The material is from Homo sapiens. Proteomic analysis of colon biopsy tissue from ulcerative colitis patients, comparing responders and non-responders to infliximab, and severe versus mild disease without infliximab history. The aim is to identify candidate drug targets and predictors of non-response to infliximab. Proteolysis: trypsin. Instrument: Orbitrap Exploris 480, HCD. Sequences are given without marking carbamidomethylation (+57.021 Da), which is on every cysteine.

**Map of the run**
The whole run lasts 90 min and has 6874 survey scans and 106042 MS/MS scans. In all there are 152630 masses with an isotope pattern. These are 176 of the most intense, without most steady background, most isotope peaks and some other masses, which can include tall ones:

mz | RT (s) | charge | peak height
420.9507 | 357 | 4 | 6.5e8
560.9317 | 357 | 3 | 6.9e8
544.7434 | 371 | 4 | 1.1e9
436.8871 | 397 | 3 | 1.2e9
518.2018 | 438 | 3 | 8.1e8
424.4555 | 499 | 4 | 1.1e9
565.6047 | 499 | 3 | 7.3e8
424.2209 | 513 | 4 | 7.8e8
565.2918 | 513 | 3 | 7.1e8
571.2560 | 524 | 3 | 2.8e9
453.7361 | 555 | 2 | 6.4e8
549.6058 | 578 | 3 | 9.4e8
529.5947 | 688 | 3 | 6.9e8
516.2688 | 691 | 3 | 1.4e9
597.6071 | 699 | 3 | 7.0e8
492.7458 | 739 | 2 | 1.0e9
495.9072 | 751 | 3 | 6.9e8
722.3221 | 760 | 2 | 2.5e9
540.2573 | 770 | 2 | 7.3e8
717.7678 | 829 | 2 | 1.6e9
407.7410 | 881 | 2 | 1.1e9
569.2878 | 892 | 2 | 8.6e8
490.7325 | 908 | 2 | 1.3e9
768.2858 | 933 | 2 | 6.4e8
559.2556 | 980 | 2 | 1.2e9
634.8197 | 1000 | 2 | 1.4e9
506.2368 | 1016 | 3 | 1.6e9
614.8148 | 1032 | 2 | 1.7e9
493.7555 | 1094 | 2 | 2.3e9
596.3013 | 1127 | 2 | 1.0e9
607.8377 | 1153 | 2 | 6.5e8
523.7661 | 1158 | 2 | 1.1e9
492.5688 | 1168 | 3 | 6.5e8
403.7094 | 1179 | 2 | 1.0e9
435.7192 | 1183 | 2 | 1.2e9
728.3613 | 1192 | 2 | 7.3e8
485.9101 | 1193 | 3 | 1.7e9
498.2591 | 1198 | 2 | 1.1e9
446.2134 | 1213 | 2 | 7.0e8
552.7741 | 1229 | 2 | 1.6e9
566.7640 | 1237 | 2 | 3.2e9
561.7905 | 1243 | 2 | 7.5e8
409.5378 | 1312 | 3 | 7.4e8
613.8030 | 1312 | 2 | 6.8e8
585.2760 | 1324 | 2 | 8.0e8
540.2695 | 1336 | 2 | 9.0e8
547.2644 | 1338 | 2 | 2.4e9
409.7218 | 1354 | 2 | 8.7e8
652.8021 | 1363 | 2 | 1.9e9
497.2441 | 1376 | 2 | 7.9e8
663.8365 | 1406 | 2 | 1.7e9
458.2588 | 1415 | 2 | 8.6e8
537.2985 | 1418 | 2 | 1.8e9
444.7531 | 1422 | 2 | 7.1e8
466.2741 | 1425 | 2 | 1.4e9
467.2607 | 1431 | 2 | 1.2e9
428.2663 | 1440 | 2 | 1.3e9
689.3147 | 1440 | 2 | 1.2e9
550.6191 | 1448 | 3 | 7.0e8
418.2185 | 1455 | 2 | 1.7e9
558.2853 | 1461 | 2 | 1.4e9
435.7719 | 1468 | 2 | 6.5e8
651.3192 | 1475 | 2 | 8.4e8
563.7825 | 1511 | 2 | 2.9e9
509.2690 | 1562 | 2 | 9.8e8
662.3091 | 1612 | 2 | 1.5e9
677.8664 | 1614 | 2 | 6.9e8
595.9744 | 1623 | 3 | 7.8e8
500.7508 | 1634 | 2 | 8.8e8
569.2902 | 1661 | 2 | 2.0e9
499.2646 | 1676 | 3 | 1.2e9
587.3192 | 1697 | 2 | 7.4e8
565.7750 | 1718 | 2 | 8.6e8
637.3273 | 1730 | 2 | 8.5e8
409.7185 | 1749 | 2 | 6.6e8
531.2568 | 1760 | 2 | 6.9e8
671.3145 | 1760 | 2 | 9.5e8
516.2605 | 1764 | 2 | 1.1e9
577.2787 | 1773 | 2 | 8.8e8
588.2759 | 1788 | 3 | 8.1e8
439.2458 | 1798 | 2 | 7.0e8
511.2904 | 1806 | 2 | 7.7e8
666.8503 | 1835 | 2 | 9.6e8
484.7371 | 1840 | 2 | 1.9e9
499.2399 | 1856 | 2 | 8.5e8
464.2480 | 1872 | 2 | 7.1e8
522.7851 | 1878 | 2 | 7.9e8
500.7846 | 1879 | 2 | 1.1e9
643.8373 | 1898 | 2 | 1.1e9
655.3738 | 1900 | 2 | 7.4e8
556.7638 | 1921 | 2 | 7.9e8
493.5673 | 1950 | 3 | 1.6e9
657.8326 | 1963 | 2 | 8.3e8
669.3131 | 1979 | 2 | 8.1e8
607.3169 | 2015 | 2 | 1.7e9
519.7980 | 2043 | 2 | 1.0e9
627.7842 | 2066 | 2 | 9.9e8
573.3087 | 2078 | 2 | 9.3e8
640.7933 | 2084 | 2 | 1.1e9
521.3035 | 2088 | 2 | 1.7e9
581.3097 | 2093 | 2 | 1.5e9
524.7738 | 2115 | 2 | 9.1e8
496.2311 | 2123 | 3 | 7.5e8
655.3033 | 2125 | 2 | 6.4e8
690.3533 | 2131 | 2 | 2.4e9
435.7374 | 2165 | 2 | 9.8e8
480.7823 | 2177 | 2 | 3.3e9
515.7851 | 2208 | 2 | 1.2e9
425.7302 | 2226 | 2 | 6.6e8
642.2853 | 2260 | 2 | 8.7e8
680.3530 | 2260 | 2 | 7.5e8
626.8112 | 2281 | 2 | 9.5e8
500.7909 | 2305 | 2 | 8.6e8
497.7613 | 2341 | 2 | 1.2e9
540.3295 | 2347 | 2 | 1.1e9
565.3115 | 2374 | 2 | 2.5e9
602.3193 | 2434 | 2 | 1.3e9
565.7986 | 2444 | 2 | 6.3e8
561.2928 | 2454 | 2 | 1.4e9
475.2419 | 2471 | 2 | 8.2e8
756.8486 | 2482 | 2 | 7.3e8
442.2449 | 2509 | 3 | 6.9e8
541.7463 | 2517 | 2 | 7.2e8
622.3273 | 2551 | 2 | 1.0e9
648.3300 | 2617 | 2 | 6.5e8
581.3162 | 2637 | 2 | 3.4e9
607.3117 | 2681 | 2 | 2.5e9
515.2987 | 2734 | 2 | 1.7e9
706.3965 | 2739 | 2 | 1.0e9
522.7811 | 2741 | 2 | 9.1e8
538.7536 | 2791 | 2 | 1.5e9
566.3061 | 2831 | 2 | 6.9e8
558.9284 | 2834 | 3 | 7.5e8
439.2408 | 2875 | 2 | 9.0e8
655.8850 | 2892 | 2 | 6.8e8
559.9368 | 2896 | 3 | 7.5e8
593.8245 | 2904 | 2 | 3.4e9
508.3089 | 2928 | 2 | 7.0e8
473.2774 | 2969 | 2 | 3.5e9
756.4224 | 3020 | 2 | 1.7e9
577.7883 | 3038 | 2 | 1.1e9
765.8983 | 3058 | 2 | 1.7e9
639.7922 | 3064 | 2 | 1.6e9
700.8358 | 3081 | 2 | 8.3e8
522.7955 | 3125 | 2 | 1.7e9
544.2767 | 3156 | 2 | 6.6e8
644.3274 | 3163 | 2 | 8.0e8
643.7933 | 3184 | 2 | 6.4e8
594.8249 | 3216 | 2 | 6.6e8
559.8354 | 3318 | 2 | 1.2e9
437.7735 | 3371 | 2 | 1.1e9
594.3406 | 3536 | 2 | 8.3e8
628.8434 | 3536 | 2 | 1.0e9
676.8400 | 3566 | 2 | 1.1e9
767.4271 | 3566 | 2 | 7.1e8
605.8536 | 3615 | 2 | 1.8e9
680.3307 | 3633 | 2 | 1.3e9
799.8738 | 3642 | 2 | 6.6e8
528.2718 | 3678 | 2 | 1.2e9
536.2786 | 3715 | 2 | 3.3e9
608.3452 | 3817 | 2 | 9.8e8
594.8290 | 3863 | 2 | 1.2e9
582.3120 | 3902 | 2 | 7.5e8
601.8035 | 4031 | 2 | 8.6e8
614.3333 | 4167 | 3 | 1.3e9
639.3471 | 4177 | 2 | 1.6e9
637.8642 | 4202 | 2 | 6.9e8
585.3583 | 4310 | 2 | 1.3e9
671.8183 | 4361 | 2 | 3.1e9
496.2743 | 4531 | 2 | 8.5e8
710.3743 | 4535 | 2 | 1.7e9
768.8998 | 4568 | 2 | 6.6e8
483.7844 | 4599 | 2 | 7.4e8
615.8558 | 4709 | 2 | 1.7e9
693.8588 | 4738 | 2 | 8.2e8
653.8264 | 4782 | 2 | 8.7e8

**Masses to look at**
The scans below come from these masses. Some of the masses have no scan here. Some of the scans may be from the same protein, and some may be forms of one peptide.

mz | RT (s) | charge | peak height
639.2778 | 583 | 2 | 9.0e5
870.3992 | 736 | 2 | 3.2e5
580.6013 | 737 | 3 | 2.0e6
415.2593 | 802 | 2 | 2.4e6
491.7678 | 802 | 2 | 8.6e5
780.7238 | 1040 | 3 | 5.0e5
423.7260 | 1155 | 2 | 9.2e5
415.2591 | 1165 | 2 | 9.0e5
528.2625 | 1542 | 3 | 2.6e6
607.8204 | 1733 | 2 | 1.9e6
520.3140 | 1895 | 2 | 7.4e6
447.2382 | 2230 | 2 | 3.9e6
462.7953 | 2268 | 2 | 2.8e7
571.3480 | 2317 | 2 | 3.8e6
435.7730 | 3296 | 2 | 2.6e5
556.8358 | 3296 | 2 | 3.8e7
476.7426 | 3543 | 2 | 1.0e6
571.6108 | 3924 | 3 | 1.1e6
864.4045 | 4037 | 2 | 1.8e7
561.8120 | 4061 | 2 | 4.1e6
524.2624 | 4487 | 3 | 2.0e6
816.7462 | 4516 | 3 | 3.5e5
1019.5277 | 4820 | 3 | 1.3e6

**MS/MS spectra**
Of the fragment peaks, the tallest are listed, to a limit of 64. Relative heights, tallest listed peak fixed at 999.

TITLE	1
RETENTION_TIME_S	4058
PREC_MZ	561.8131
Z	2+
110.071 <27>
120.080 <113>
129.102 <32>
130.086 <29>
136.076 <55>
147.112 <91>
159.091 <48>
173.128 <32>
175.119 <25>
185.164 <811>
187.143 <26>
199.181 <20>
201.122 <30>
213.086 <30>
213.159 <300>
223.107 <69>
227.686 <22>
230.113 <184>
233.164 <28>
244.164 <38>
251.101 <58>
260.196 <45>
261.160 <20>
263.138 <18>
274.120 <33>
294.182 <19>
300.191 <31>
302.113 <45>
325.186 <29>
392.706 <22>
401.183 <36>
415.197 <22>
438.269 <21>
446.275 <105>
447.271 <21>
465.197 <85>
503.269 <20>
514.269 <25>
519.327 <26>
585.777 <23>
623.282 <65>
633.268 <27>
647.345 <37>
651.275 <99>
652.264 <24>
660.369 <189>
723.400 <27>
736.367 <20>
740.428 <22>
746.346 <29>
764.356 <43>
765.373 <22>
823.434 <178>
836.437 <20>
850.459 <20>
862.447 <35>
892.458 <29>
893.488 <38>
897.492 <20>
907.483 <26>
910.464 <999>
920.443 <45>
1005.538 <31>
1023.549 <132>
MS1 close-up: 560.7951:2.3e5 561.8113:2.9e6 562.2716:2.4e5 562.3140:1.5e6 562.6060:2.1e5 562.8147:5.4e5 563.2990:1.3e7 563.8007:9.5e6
Explained peaks:
129.102	y1-H2O+
130.086	y1-NH3+
136.076	imm(Y)
147.112	y1+
159.091	imm(W)
173.128	LS-CO internal
185.164	a2+
201.122	LS internal
213.159	b2+
223.107	SY-CO internal
251.101	SY internal
260.196	y2+
263.138	YV internal
274.120	DW-CO internal
300.191	b3+
302.113	DW internal
401.183	VDW internal
415.197	DWI internal
446.275	y3+
465.197	SYVD internal
503.269	y8-H2O++
660.369	y5+
823.434	y6+
892.458	y7-H2O+
910.464	y7+
1005.538	y8-H2O+
1023.549	y8+
Call: VLSYVDWIK
Confidence in the match: 0.99
Other possibilities: nothing close
Source protein: Complement C1r subcomponent-like protein (C1RL, Q9NZP8)

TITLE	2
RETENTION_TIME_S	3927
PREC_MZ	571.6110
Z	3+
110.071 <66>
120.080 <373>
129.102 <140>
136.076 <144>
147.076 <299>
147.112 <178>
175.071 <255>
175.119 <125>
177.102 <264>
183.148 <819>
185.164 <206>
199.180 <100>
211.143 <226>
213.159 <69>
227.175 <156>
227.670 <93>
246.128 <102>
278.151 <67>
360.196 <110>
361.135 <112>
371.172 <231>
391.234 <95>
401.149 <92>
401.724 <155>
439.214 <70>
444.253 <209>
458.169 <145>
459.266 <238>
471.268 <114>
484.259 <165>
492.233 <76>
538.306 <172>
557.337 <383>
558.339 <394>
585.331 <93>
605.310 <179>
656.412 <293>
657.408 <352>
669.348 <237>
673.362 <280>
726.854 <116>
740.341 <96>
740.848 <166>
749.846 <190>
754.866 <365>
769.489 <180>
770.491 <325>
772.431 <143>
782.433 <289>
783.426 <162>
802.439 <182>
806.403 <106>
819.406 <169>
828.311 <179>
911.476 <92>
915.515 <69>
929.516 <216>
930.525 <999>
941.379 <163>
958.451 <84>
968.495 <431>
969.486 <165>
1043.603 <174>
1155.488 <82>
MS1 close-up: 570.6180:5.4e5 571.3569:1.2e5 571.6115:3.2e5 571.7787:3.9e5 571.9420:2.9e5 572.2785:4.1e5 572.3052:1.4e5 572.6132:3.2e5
Explained peaks:
120.080	imm(F)
175.119	y1+
177.102	a2+
360.196	y3+
459.266	y4+
558.339	y5+
673.362	y6+
754.866	y14++
772.431	y7+
819.406	y15-H2O++
828.311	b8+
1155.488	b11+
Call: GFGTDEQAIVDVVANR and a sodium ion in place of a proton (+21.982 Da), position not fixed by the fragments
Confidence in the match: 0.90
Other possibilities: nothing close
Source protein: Annexin A7 (ANXA7, P20073)

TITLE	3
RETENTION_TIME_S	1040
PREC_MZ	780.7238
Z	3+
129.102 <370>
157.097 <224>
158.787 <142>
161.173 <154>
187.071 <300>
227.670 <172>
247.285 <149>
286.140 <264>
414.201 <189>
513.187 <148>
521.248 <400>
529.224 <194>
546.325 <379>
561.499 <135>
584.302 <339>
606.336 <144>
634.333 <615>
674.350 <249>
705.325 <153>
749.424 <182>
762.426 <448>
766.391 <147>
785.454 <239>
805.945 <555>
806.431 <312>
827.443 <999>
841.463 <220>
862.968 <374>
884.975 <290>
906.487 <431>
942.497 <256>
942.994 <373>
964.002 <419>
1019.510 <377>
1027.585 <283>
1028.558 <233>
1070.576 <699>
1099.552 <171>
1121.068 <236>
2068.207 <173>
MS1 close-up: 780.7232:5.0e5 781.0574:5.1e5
Explained peaks:
129.102	a2+
157.097	b2+
187.071	GE internal
286.140	b3+
414.201	b4+
529.224	b5+
584.302	PTQEK internal
785.454	y7+
827.443	y15++
862.968	y16++
906.487	y17++
964.002	y18++
1019.510	y19-NH3++
1070.576	y10+
1121.068	y21++
Call: VGEQDSAPTQEKPTSPGK(+43.01)AIEK
Confidence in the match: 0.30
Other possibilities: nothing close
Source protein: Sorbin and SH3 domain-containing protein 1 (SORBS1, Q9BX66), if the peptide is right

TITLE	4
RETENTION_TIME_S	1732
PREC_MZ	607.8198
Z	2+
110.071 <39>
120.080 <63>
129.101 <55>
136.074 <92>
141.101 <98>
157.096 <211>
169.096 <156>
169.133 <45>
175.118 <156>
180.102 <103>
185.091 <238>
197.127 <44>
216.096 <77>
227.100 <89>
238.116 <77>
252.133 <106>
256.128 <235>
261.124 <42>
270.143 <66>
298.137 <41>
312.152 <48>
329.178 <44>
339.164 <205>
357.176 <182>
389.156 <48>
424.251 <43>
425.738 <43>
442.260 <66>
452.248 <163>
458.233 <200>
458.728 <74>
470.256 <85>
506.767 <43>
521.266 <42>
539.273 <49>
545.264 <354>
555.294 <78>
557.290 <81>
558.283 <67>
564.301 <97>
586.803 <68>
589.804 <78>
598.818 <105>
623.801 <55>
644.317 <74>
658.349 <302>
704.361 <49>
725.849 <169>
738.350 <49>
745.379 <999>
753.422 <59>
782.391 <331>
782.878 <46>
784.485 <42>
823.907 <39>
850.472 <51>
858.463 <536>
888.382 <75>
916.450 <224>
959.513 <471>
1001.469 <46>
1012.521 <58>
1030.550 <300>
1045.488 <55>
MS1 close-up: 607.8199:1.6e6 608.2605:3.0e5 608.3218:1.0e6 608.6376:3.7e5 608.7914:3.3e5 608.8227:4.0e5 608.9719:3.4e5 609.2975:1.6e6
Explained peaks:
141.101	PA-CO internal
157.096	a2+
169.096	PA internal
175.118	y1+
185.091	b2+
238.116	b3-H2O+
252.133	PAT-H2O internal
256.128	b3+
270.143	PAT internal
329.178	a4+
339.164	b4-H2O+
357.176	b4+
452.248	b5-H2O+
458.233	y4+
470.256	b5+
506.767	y10-H2O++
545.264	y5+
555.294	y11-H2O++
557.290	b6+
564.301	y11++
598.818	prec-H2O++
658.349	y6+
745.379	y7+
858.463	y8+
959.513	y9+
1030.550	y10+
Call: SPATLSLSPGER
Confidence in the match: 0.99
Other possibilities: nothing close
Source protein: Immunoglobulin kappa variable 3D-11 (IGKV3D-11, A0A0A0MRZ8) (or a close relative)

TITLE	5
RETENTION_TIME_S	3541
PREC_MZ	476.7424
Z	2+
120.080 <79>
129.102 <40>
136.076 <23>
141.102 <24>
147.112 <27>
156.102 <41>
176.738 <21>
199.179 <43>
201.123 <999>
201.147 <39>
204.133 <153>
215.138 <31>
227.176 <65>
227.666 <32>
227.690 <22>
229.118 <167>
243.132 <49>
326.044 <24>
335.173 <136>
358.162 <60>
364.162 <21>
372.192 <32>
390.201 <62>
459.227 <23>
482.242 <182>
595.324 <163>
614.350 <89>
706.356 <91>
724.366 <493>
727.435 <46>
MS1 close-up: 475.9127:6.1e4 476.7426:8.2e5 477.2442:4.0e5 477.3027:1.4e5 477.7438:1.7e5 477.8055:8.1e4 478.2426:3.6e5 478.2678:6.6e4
Explained peaks:
120.080	imm(F)
129.102	y1-H2O+
147.112	y1+
201.123	a2+
204.133	y2+
215.138	IE-CO internal
229.118	b2+
243.132	IE internal
335.173	y3+
358.162	b3+
372.192	ELF-H2O internal
390.201	ELF internal
482.242	y4+
595.324	y5+
706.356	y6-H2O+
724.366	y6+
Call: DIELFMGK
Confidence in the match: 0.99
Other possibilities: nothing close
Source protein: Epidermal growth factor receptor kinase substrate 8-like protein 3 (EPS8L3, Q8TE67)

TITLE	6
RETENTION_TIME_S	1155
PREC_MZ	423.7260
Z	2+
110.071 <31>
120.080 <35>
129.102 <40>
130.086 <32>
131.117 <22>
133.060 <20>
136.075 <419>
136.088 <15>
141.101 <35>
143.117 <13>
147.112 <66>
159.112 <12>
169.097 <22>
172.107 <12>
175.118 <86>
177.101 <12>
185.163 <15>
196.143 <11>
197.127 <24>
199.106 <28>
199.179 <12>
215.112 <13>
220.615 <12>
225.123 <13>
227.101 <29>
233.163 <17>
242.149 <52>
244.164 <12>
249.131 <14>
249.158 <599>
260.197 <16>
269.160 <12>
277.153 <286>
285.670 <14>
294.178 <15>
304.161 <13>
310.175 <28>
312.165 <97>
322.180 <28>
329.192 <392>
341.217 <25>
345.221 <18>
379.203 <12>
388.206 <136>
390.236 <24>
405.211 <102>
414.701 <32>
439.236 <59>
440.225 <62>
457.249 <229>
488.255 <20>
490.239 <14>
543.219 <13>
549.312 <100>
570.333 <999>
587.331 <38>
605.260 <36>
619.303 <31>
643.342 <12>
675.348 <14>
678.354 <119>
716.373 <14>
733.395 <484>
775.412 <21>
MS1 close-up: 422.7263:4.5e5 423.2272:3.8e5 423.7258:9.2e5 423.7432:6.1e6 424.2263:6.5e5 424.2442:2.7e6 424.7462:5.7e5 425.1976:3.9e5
Explained peaks:
120.080	imm(F)
141.101	a2+
169.097	b2+
175.118	y1+
345.221	y3+
379.203	y7-H2O++
388.206	y7++
549.312	y5+
678.354	y6+
775.412	y7+
Call: APEGFAVR
Confidence in the match: 0.90
Other possibilities: nothing close
Source protein: Complement C1r subcomponent-like protein (C1RL, Q9NZP8)

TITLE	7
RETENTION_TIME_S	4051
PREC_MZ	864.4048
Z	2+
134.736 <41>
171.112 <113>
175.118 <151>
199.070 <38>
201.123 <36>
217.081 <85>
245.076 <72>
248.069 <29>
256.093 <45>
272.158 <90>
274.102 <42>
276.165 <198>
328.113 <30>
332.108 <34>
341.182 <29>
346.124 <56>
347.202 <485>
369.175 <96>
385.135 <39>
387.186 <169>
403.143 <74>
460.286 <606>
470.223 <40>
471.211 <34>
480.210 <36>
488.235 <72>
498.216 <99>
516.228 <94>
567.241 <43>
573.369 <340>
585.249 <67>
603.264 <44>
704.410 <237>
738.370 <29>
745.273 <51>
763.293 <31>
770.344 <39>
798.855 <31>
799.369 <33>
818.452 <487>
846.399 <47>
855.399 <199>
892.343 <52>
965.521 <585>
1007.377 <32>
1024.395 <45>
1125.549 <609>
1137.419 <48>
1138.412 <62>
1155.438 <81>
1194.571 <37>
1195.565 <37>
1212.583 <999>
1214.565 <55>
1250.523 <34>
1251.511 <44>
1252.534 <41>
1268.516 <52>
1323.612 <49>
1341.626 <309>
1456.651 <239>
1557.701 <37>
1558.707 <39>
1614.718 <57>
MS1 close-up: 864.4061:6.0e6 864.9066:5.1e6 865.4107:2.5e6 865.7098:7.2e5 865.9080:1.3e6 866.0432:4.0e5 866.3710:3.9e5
Explained peaks:
171.112	b2+
175.118	y1+
199.070	TD-H2O internal
217.081	TD internal
245.076	DE internal
248.069	SC internal
256.093	GTD-H2O internal
272.158	b3+
274.102	GTD internal
276.165	y2+
328.113	TDE-H2O internal
332.108	DES internal
346.124	TDE internal
347.202	y3+
369.175	b4-H2O+
387.186	b4+
403.143	GTDE internal
460.286	y4+
488.235	a5+
498.216	b5-H2O+
516.228	b5+
573.369	y5+
585.249	b6-H2O+
603.264	b6+
704.410	y6+
745.273	b7-H2O+
763.293	b7+
770.344	y13-H2O++
798.855	y14-H2O++
818.452	y7+
855.399	prec-H2O++
892.343	b8-H2O+
965.521	y8+
1007.377	b9-NH3+
1024.395	b9+
1125.549	y9+
1137.419	b10-H2O+
1138.412	b10-NH3+
1155.438	b10+
1194.571	y10-H2O+
1195.565	y10-NH3+
1212.583	y10+
1250.523	b11-H2O+
1268.516	b11+
1323.612	y11-H2O+
1341.626	y11+
1456.651	y12+
1557.701	y13+
1558.707	y13+ isotope
1614.718	y14+
Call: LGTDESCFNMILATR
Confidence in the match: 0.99
Other possibilities: nothing close
Source protein: Annexin A7 (ANXA7, P20073)

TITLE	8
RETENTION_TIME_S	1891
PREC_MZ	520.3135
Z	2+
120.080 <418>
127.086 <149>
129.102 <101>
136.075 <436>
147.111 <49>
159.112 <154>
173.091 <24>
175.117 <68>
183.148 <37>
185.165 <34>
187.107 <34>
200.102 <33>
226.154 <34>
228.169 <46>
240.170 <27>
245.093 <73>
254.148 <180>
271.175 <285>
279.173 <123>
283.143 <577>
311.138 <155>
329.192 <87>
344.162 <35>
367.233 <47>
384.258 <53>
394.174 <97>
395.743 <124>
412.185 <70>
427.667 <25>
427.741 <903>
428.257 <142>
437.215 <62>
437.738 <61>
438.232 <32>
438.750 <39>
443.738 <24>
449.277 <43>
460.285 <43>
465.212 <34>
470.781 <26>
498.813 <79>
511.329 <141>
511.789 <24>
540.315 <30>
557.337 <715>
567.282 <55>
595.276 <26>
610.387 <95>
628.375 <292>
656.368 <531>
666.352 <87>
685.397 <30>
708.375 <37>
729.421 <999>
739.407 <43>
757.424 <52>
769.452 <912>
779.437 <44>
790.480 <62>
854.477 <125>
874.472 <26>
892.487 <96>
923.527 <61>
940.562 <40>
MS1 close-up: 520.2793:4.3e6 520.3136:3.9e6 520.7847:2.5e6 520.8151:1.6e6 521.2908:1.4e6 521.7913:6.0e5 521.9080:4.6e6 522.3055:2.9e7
Explained peaks:
175.117	y1+
254.148	b2-NH3+
271.175	b2+
329.192	y3+
367.233	b3-NH3+
384.258	b3+
428.257	y4+
470.781	y8++
656.368	y6+
769.452	y7+
923.527	y8-NH3+
940.562	y8+
Call: VK(+43.01)IVEVGPR
Confidence in the match: 0.85
Other possibilities: nothing close
Source protein: Hydroxymethylglutaryl-CoA lyase, mitochondrial (HMGCL, P35914) (or a close relative)

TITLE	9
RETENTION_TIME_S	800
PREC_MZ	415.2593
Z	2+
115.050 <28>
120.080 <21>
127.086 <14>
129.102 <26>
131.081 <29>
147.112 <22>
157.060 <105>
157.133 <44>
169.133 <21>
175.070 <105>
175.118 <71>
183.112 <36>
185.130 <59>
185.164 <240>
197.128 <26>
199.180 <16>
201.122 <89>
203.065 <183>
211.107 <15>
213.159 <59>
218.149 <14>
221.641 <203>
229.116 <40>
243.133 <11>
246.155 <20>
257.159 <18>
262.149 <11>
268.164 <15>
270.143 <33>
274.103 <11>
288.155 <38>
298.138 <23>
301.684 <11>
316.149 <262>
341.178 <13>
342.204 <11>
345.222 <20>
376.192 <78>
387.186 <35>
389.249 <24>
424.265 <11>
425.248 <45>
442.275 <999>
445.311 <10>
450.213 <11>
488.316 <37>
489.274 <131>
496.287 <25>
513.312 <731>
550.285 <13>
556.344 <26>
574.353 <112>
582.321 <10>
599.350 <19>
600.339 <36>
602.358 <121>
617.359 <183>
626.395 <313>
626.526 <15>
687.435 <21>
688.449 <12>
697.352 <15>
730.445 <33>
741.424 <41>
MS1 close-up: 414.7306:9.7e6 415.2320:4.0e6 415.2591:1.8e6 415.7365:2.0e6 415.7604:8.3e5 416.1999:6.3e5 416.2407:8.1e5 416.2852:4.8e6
Explained peaks:
129.102	y1-H2O+
147.112	y1+
185.164	a2+
201.122	y2-NH3+
213.159	b2+
218.149	y2+
342.204	b3+
389.249	y3+
488.316	y4+
599.350	y5-H2O+
600.339	y5-NH3+
617.359	y5+
730.445	y6+
Call: VIEVK(+43.01)AK
Confidence in the match: 0.75
Other possibilities: nothing close
Source protein: Ester hydrolase C11orf54 (C11orf54, Q9H0W9), if the peptide is right

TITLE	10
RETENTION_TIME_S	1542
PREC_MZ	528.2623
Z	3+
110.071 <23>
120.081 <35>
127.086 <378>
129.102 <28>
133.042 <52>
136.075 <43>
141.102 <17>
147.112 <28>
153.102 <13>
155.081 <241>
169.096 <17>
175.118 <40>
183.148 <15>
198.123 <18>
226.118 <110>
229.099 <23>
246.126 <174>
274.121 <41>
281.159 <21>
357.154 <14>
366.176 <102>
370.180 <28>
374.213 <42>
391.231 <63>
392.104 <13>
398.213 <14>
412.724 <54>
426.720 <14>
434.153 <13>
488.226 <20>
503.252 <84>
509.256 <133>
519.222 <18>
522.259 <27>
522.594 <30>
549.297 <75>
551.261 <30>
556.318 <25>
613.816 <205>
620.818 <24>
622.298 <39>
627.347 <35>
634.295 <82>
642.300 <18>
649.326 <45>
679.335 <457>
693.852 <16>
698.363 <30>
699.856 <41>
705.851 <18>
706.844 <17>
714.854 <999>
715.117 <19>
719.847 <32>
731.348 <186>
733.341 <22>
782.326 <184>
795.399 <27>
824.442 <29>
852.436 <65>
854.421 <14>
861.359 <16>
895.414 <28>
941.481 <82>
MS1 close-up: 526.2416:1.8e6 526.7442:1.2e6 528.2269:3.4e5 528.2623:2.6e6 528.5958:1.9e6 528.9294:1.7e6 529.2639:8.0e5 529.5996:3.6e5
Explained peaks:
127.086	a2+
141.102	PA-CO internal
155.081	b2+
169.096	PA internal
175.118	y1+
198.123	a3+
226.118	b3+
229.099	PM internal
357.154	b4+
366.176	y6++
370.180	b7++
374.213	y3+
426.720	b8++
488.226	AMER internal
503.252	y4+
509.256	y13+++
522.259	prec-H2O+++
522.594	prec-H2O+++ isotope
549.297	y9++
613.816	y10++
634.295	y5+
642.300	b6+
679.335	y11++
705.851	y12-H2O++
714.854	y12++
731.348	y6+
824.442	a8+
852.436	b8+
941.481	y8+
Call: GPAMERPLPMEQAR
Confidence in the match: 0.99
Other possibilities: nothing close
Source protein: Epidermal growth factor receptor kinase substrate 8-like protein 3 (EPS8L3, Q8TE67)
Likely also present: CLCACPFK/2 at m/z 528.23, with y1+ 147.112, b2+ 274.121, y3+ 391.231, b3+ 434.153, y4+ 551.261, y5+ 622.298, y6+ 782.326, y7+ 895.414

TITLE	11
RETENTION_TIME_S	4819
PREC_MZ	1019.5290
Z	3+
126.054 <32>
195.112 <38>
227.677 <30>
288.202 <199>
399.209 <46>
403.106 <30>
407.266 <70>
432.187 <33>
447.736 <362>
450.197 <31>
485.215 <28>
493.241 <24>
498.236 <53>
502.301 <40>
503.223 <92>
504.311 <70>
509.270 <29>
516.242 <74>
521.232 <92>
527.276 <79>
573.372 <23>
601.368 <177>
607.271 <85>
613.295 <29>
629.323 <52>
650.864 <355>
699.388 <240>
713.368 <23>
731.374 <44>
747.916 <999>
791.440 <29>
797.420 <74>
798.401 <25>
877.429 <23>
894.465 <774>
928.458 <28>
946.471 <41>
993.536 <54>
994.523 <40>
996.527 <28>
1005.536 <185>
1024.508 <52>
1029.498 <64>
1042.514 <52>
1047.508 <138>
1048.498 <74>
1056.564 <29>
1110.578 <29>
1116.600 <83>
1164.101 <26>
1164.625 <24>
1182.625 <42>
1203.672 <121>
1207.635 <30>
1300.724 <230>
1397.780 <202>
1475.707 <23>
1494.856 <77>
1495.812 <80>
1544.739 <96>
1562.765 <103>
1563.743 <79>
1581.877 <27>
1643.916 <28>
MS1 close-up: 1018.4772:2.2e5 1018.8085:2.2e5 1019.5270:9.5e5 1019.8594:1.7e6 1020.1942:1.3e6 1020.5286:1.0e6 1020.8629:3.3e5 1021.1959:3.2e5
Explained peaks:
195.112	PP internal
288.202	y2+
399.209	y7++
407.266	PPLV internal
432.187	b5-H2O+
447.736	y8++
450.197	b5+
493.241	a6+
502.301	PPPPL internal
503.223	b6-H2O+
516.242	PPSFS internal
521.232	b6+
601.368	PPPPLV internal
607.271	PPAPED internal
613.295	PPSFSP internal
629.323	y5+
650.864	y12++
699.388	y13++
713.368	b8-H2O+
731.374	b8+
747.916	y14++
791.440	y15++
797.420	y7+
877.429	y8-NH3+
894.465	y8+
928.458	b10-H2O+
946.471	b10+
993.536	y9+
996.527	y19-H2O++
1005.536	y19++
1029.498	b11-H2O+
1047.508	b11+
1203.672	y11+
1300.724	y12+
1397.780	y13+
1475.707	b15+
1544.739	b16-H2O+
1562.765	b16+
1581.877	y15+
Call: ASGSFAPISQTPPSFSPPPPLVPPAPEDLR
Confidence in the match: 0.99
Other possibilities: nothing close
Source protein: Sorbin and SH3 domain-containing protein 1 (SORBS1, Q9BX66)

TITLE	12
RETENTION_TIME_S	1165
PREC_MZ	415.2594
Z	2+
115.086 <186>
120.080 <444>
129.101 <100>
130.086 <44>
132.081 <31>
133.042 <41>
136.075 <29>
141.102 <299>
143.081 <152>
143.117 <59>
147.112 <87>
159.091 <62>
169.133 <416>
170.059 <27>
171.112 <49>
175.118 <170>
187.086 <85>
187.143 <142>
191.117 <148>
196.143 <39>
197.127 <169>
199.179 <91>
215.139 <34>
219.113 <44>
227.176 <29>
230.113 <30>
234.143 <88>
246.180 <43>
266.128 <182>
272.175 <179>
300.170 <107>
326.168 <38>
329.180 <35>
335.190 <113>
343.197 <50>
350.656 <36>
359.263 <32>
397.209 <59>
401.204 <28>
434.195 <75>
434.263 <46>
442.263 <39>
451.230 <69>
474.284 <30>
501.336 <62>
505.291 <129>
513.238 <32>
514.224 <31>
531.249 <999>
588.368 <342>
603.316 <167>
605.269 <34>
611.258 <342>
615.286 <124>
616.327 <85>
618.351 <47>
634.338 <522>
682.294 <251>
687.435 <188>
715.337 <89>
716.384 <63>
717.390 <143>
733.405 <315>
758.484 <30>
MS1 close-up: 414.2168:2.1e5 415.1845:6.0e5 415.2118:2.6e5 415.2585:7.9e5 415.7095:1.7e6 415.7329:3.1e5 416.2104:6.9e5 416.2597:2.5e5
Explained peaks:
115.086	a2+
129.101	y1-H2O+
130.086	y1-NH3+
143.081	b2+
147.112	y1+
246.180	y2+
329.180	b4+
359.263	y3+
501.336	y5+
588.368	y6+
687.435	y7+
Call: AAVSAAIVK
Confidence in the match: 0.90
Other possibilities: nothing close
Source protein: Acetyl-CoA acetyltransferase, cytosolic (ACAT2, Q9BWD1)

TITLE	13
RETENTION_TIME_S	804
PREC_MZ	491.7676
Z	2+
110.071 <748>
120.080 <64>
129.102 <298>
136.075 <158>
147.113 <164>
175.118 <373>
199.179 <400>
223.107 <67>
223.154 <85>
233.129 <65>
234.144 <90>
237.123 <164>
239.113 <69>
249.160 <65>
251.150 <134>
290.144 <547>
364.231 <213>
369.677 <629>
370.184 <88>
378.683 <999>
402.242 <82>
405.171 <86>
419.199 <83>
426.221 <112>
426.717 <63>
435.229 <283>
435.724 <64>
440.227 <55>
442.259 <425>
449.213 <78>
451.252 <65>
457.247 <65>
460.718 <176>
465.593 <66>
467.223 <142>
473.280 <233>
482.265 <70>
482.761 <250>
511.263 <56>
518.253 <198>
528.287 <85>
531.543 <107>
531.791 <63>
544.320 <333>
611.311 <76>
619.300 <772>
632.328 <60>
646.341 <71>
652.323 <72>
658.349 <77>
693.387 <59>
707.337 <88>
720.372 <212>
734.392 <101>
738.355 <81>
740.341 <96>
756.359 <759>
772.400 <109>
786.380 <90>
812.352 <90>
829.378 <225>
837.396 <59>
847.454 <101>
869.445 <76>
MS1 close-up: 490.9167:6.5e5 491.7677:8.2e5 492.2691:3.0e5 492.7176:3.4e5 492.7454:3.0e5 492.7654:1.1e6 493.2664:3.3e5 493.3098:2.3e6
Explained peaks:
110.071	imm(H)
175.118	y1+
199.179	a2+
223.154	IH-CO internal
239.113	HT internal
251.150	IH internal
290.144	y2+
364.231	b3+
369.677	y6-H2O++
378.683	y6++
405.171	y3+
426.221	y7-H2O++
426.717	y7-NH3++
435.229	y7++
467.223	HTLD internal
482.761	prec-H2O++
518.253	y4+
619.300	y5+
693.387	b6+
738.355	y6-H2O+
756.359	y6+
869.445	y7+
Call: LIHTLDDR
Confidence in the match: 0.99
Other possibilities: nothing close
Source protein: Serrate RNA effector molecule homolog (SRRT, Q9BXP5)

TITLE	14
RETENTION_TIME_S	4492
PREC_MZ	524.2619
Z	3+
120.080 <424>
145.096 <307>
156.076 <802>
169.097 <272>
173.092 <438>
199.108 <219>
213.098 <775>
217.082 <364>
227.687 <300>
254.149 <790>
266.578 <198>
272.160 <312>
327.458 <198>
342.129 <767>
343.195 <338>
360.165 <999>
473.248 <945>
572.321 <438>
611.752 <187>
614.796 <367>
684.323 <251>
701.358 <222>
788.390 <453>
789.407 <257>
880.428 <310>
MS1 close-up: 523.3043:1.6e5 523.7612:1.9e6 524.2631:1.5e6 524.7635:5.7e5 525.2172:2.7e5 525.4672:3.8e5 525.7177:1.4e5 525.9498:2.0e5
Explained peaks:
120.080	imm(F)
145.096	a2+
156.076	y1+
169.097	AP internal
173.092	b2+
213.098	y2+
217.082	SE internal
254.149	b3-H2O+
272.160	b3+
342.129	PED internal
343.195	b4+
360.165	y3+
473.248	y4+
572.321	y5+
614.796	y11++
684.323	b7+
701.358	y6+
788.390	y7+
Call: ATVAPEDVSEVIFGH
Confidence in the match: 0.99
Other possibilities: nothing close
Source protein: Acetyl-CoA acetyltransferase, cytosolic (ACAT2, Q9BWD1)

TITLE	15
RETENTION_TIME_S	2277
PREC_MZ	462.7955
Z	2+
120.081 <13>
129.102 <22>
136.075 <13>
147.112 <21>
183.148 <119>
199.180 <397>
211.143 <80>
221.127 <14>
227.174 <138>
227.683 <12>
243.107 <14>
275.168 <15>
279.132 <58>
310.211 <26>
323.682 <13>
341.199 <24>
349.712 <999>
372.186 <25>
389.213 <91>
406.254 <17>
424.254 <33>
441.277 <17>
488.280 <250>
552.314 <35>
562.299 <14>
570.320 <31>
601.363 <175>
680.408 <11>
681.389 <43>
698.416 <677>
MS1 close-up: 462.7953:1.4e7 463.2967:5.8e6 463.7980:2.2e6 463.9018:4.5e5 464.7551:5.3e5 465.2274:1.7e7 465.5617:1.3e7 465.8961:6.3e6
Explained peaks:
129.102	y1-H2O+
147.112	y1+
183.148	LP-CO internal
199.180	a2+
211.143	LP internal
227.174	b2+
243.107	NQ internal
275.168	y2+
310.211	PLV internal
341.199	y6-NH3++
349.712	y6++
372.186	y3-NH3+
389.213	y3+
406.254	y7++
424.254	PLVN internal
488.280	y4+
552.314	PLVNQ internal
601.363	y5+
681.389	y6-NH3+
698.416	y6+
Call: LLPLVNQK
Confidence in the match: 0.99
Other possibilities: nothing close
Source protein: Ester hydrolase C11orf54 (C11orf54, Q9H0W9)

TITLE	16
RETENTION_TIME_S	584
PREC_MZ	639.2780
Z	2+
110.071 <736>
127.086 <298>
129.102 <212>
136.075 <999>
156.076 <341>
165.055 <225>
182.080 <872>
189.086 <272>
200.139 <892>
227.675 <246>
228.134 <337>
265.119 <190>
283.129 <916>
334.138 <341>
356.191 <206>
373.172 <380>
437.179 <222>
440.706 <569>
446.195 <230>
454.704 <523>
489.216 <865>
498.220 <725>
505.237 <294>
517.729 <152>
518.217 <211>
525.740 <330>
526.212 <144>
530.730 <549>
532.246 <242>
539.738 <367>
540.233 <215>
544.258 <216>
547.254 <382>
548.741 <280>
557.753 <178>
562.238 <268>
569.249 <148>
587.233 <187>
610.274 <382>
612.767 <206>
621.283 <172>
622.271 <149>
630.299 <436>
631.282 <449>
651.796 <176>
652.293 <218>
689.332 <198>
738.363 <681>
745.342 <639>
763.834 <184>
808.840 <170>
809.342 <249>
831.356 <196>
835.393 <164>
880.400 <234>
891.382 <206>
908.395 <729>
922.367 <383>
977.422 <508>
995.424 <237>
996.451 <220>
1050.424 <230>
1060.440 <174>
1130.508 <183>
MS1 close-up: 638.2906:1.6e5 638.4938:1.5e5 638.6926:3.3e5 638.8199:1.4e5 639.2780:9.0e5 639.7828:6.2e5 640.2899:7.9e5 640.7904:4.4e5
Explained peaks:
110.071	imm(H)
136.075	imm(Y)
182.080	y1+
189.086	ST internal
200.139	a2+
228.134	b2+
265.119	y2-H2O+
283.129	y2+
356.191	b3+
373.172	b6++
446.195	b7-NH3++
454.704	b7++
489.216	b8-H2O++
498.220	b8++
539.738	b9-H2O++
540.233	b9-NH3++
548.741	b9++
630.299	b5+
745.342	b6+
880.400	a7+
891.382	b7-NH3+
908.395	b7+
922.367	y7+
977.422	b8-H2O+
995.424	b8+
1050.424	y8+
Call: NLQHHDYSTY
Confidence in the match: 0.99
Other possibilities: nothing close
Source protein: Isoform 2 of NADH dehydrogenase [ubiquinone] flavoprotein 3, mitochondrial (NDUFV3, P56181-2) (or a close relative)

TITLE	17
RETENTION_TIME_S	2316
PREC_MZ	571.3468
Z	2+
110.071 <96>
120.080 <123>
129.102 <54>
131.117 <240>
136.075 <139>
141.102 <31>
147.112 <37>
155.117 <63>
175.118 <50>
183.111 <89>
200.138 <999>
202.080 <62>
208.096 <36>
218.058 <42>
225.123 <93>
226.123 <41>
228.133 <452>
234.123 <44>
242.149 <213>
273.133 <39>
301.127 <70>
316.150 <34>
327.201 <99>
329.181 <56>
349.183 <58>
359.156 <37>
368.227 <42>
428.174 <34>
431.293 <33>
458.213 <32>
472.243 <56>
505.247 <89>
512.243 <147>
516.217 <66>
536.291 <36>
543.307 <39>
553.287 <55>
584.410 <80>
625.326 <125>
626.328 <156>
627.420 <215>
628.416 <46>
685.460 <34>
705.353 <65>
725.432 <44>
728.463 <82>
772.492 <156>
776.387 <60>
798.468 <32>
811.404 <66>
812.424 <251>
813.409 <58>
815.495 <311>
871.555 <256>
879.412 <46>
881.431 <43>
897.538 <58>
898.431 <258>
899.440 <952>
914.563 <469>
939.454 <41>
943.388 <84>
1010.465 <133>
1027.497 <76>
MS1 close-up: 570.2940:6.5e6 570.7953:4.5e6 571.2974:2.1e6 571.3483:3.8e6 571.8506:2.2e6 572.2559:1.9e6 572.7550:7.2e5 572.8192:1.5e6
Explained peaks:
129.102	y1-H2O+
147.112	y1+
200.138	a2+
228.133	b2+
327.201	b3+
368.227	PVK(+43.01) internal
431.293	y3+
627.420	y5+
728.463	y6+
798.468	y7-NH3+
815.495	y7+
897.538	y8-NH3+
914.563	y8+
Call: NIVSTPVK(+43.01)IK
Confidence in the match: 0.90
Other possibilities: nothing close
Source protein: Hydroxymethylglutaryl-CoA lyase, mitochondrial (HMGCL, P35914)

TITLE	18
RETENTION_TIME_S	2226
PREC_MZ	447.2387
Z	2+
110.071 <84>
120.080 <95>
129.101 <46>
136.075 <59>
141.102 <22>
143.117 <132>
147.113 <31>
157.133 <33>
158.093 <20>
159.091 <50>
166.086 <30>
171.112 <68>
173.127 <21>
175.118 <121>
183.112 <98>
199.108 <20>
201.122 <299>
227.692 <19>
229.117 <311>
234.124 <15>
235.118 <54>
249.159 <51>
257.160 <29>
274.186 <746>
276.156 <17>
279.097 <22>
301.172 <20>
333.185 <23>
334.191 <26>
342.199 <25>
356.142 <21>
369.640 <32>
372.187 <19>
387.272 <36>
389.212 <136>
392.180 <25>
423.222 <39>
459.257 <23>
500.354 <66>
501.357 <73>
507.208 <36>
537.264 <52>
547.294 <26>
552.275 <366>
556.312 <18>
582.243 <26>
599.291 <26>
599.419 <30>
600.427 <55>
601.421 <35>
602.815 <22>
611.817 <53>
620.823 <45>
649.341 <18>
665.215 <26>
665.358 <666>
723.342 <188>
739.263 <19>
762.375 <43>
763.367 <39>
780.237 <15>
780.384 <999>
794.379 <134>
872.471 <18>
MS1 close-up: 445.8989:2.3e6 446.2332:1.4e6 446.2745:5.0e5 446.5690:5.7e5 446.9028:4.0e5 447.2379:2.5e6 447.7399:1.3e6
Explained peaks:
136.075	imm(Y)
158.093	y1-NH3+
175.118	y1+
201.122	a2+
229.117	b2+
257.160	y2-NH3+
274.186	y2+
279.097	YD internal
333.185	y5++
342.199	b3+
372.187	y3-NH3+
389.212	y3+
392.180	DLY internal
507.208	DLYD internal
552.275	y4+
665.358	y5+
762.375	y6-H2O+
780.384	y6+
Call: IDLYDVR
Confidence in the match: 0.99
Other possibilities: nothing close
Source protein: Voltage-dependent calcium channel subunit alpha-2/delta-1 (CACNA2D1, P54289) (or a close relative)

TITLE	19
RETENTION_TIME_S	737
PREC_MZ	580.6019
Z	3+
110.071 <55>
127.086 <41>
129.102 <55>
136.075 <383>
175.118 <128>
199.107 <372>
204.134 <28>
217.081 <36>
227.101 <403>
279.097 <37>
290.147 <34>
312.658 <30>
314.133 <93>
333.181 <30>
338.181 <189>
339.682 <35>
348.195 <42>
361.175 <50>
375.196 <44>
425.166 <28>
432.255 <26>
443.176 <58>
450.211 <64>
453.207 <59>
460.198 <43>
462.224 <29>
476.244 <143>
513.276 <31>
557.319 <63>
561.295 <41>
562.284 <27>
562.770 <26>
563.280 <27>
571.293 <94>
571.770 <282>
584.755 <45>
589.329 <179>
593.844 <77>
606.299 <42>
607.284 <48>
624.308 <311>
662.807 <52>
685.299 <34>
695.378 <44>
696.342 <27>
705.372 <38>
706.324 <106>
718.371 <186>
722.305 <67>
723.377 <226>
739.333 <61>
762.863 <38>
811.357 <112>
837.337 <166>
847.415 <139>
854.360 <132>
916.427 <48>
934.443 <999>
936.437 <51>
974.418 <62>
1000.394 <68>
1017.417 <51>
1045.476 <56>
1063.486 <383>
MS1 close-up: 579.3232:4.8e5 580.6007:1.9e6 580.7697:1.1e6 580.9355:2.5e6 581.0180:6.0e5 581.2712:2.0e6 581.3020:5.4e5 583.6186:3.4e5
Explained peaks:
110.071	imm(H)
136.075	imm(Y)
175.118	y1+
312.658	b6++
338.181	b3+
453.207	y3+
606.299	b6-H2O+
607.284	b6-NH3+
624.308	b6+
695.378	a7+
705.372	b7-H2O+
722.305	y5-NH3+
723.377	b7+
739.333	y5+
837.337	y6-NH3+
854.360	y6+
1000.394	y7-NH3+
1017.417	y7+
Call: VTHTGQVYDDK(+43.01)DYR
Confidence in the match: 0.90
Other possibilities: nothing close
Source protein: NADH dehydrogenase [ubiquinone] iron-sulfur protein 6, mitochondrial (NDUFS6, O75380)

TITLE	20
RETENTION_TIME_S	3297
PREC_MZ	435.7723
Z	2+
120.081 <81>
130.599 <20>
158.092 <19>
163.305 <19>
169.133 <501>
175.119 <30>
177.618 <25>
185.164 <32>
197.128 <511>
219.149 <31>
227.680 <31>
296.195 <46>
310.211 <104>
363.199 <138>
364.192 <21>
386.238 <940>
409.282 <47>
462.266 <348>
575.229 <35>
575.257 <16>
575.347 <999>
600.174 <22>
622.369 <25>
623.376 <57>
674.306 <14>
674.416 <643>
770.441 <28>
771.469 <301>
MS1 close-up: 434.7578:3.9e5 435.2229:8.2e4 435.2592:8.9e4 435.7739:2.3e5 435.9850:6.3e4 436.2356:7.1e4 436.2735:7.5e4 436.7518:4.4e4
Explained peaks:
158.092	y1-NH3+
169.133	a2+
175.119	y1+
197.128	b2+
296.195	b3+
310.211	PVL internal
363.199	y3+
386.238	y7++
409.282	b4+
462.266	y4+
575.347	y5+
674.416	y6+
771.469	y7+
Call: VPVLVSTR
Confidence in the match: 0.99
Other possibilities: nothing close
Source protein: Acetyl-CoA acetyltransferase, cytosolic (ACAT2, Q9BWD1)

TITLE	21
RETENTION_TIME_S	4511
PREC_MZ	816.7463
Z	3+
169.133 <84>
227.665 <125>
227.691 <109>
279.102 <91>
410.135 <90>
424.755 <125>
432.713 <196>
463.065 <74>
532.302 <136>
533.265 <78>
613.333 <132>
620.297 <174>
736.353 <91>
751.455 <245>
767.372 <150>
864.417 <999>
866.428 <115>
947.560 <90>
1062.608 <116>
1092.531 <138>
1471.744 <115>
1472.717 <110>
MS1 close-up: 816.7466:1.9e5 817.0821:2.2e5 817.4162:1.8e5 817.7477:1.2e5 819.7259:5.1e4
Explained peaks:
410.135	DYM internal
424.755	b7++
432.713	y8++
533.265	y5+
613.333	b10++
620.297	y6+
751.455	b6+
767.372	y7+
864.417	y8+
947.560	b8+
1062.608	b9+
1092.531	y10+
1471.744	b12+
Call: RPLVK(+43.01)NPVDYMDLPFSSSPSR
Confidence in the match: 0.85
Other possibilities: (+43.01)-RPLVKNPVDYMDLPFSSSPSR - 0.05
Same sequence; the site is what is uncertain.
Source protein: Sorbin and SH3 domain-containing protein 1 (SORBS1, Q9BX66)

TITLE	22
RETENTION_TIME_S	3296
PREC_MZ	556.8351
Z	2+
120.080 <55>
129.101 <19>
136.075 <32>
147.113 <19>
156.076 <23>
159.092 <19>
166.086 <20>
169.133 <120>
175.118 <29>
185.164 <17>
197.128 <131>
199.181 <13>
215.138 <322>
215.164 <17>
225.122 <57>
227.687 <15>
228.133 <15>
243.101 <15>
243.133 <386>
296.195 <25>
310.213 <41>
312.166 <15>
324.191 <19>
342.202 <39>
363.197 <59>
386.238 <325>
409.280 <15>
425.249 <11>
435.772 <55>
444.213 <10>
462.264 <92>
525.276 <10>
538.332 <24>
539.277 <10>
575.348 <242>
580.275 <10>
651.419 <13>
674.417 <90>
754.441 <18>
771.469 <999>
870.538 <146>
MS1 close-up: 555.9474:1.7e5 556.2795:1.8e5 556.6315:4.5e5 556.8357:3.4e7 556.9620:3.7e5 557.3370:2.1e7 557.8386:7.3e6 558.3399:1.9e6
Compared with scan 20, the neutral mass is about 242.13 Da heavier. The two peak together, so the shorter may have broken off the longer in the ion source. The peaks in common include that scan's y1+, y3+, y4+, y5+, y6+, y7+ and y7++.
Explained peaks:
169.133	VP-CO internal
175.118	y1+
197.128	VP internal
215.138	a2+
225.122	b2-H2O+
243.133	b2+
296.195	VPV internal
310.213	IVP internal
324.191	b3-H2O+
342.202	b3+
363.197	y3+
386.238	y7++
409.280	IVPV internal
435.772	y8++
462.264	y4+
575.348	y5+
674.417	y6+
754.441	y7-NH3+
771.469	y7+
870.538	y8+
Call: EIVPVLVSTR
Confidence in the match: 0.99
Other possibilities: nothing close
Source protein: Acetyl-CoA acetyltransferase, cytosolic (ACAT2, Q9BWD1)

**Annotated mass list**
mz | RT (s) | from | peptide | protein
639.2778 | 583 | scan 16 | NLQHHDYSTY | NDUFV3 (or a close relative)
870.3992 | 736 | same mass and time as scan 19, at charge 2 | VTHTGQVYDDK(+43.01)DYR | NDUFS6
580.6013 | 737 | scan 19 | VTHTGQVYDDK(+43.01)DYR | NDUFS6
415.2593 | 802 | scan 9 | VIEVK(+43.01)AK (uncertain) | C11orf54, if the peptide is right
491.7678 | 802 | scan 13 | LIHTLDDR | SRRT
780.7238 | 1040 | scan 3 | VGEQDSAPTQEKPTSPGK(+43.01)AIEK (only a guess) | SORBS1, if the peptide is right
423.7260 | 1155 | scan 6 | APEGFAVR | C1RL
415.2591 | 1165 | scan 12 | AAVSAAIVK | ACAT2
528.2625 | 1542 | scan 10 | GPAMERPLPMEQAR | EPS8L3
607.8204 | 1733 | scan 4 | SPATLSLSPGER | IGKV3D-11 (or a close relative)
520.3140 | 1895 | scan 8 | VK(+43.01)IVEVGPR | HMGCL (or a close relative)
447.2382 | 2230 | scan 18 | IDLYDVR | CACNA2D1 (or a close relative)
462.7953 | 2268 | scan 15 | LLPLVNQK | C11orf54
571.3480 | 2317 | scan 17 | NIVSTPVK(+43.01)IK | HMGCL
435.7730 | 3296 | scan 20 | VPVLVSTR | ACAT2
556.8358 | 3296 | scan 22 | EIVPVLVSTR | ACAT2
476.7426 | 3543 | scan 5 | DIELFMGK | EPS8L3
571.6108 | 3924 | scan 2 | GFGTDEQAIVDVVANR, carrying a sodium ion in place of a proton (+21.982 Da) at an undetermined site | ANXA7
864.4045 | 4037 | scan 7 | LGTDESCFNMILATR | ANXA7
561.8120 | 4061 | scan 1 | VLSYVDWIK | C1RL
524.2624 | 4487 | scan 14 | ATVAPEDVSEVIFGH | ACAT2
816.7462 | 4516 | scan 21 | RPLVK(+43.01)NPVDYMDLPFSSSPSR (site uncertain) | SORBS1
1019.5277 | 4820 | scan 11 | ASGSFAPISQTPPSFSPPPPLVPPAPEDLR | SORBS1

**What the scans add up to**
- Scans 1 and 6: 2 peptides of Complement C1r subcomponent-like protein (C1RL, Q9NZP8). These scans cover residues 73-80 and 472-480 of its 487 residues.
- Scans 2 and 7: 2 peptides of Annexin A7 (ANXA7, P20073). These scans cover residues 200-215 and 357-371 of its 488 residues.
- Scans 5 and 10: 2 peptides of Epidermal growth factor receptor kinase substrate 8-like protein 3 (EPS8L3, Q8TE67). These scans cover residues 169-182 and 248-255 of its 593 residues.
- Scans 8 and 17: 2 peptides of Hydroxymethylglutaryl-CoA lyase, mitochondrial (HMGCL, P35914). These scans cover residues 33-41 and 49-58 of its 325 residues. 1 of the peptides could also come from a close relative.
- Scans 11 and 21: 2 peptides of Sorbin and SH3 domain-containing protein 1 (SORBS1, Q9BX66). These scans cover residues 227-256 and 928-948 of its 1292 residues. Scan 3 may belong here too.
- Scans 12, 14, 20 and 22: 4 peptides of Acetyl-CoA acetyltransferase, cytosolic (ACAT2, Q9BWD1). These scans cover residues 45-59, 201-210 and 325-333 of its 397 residues.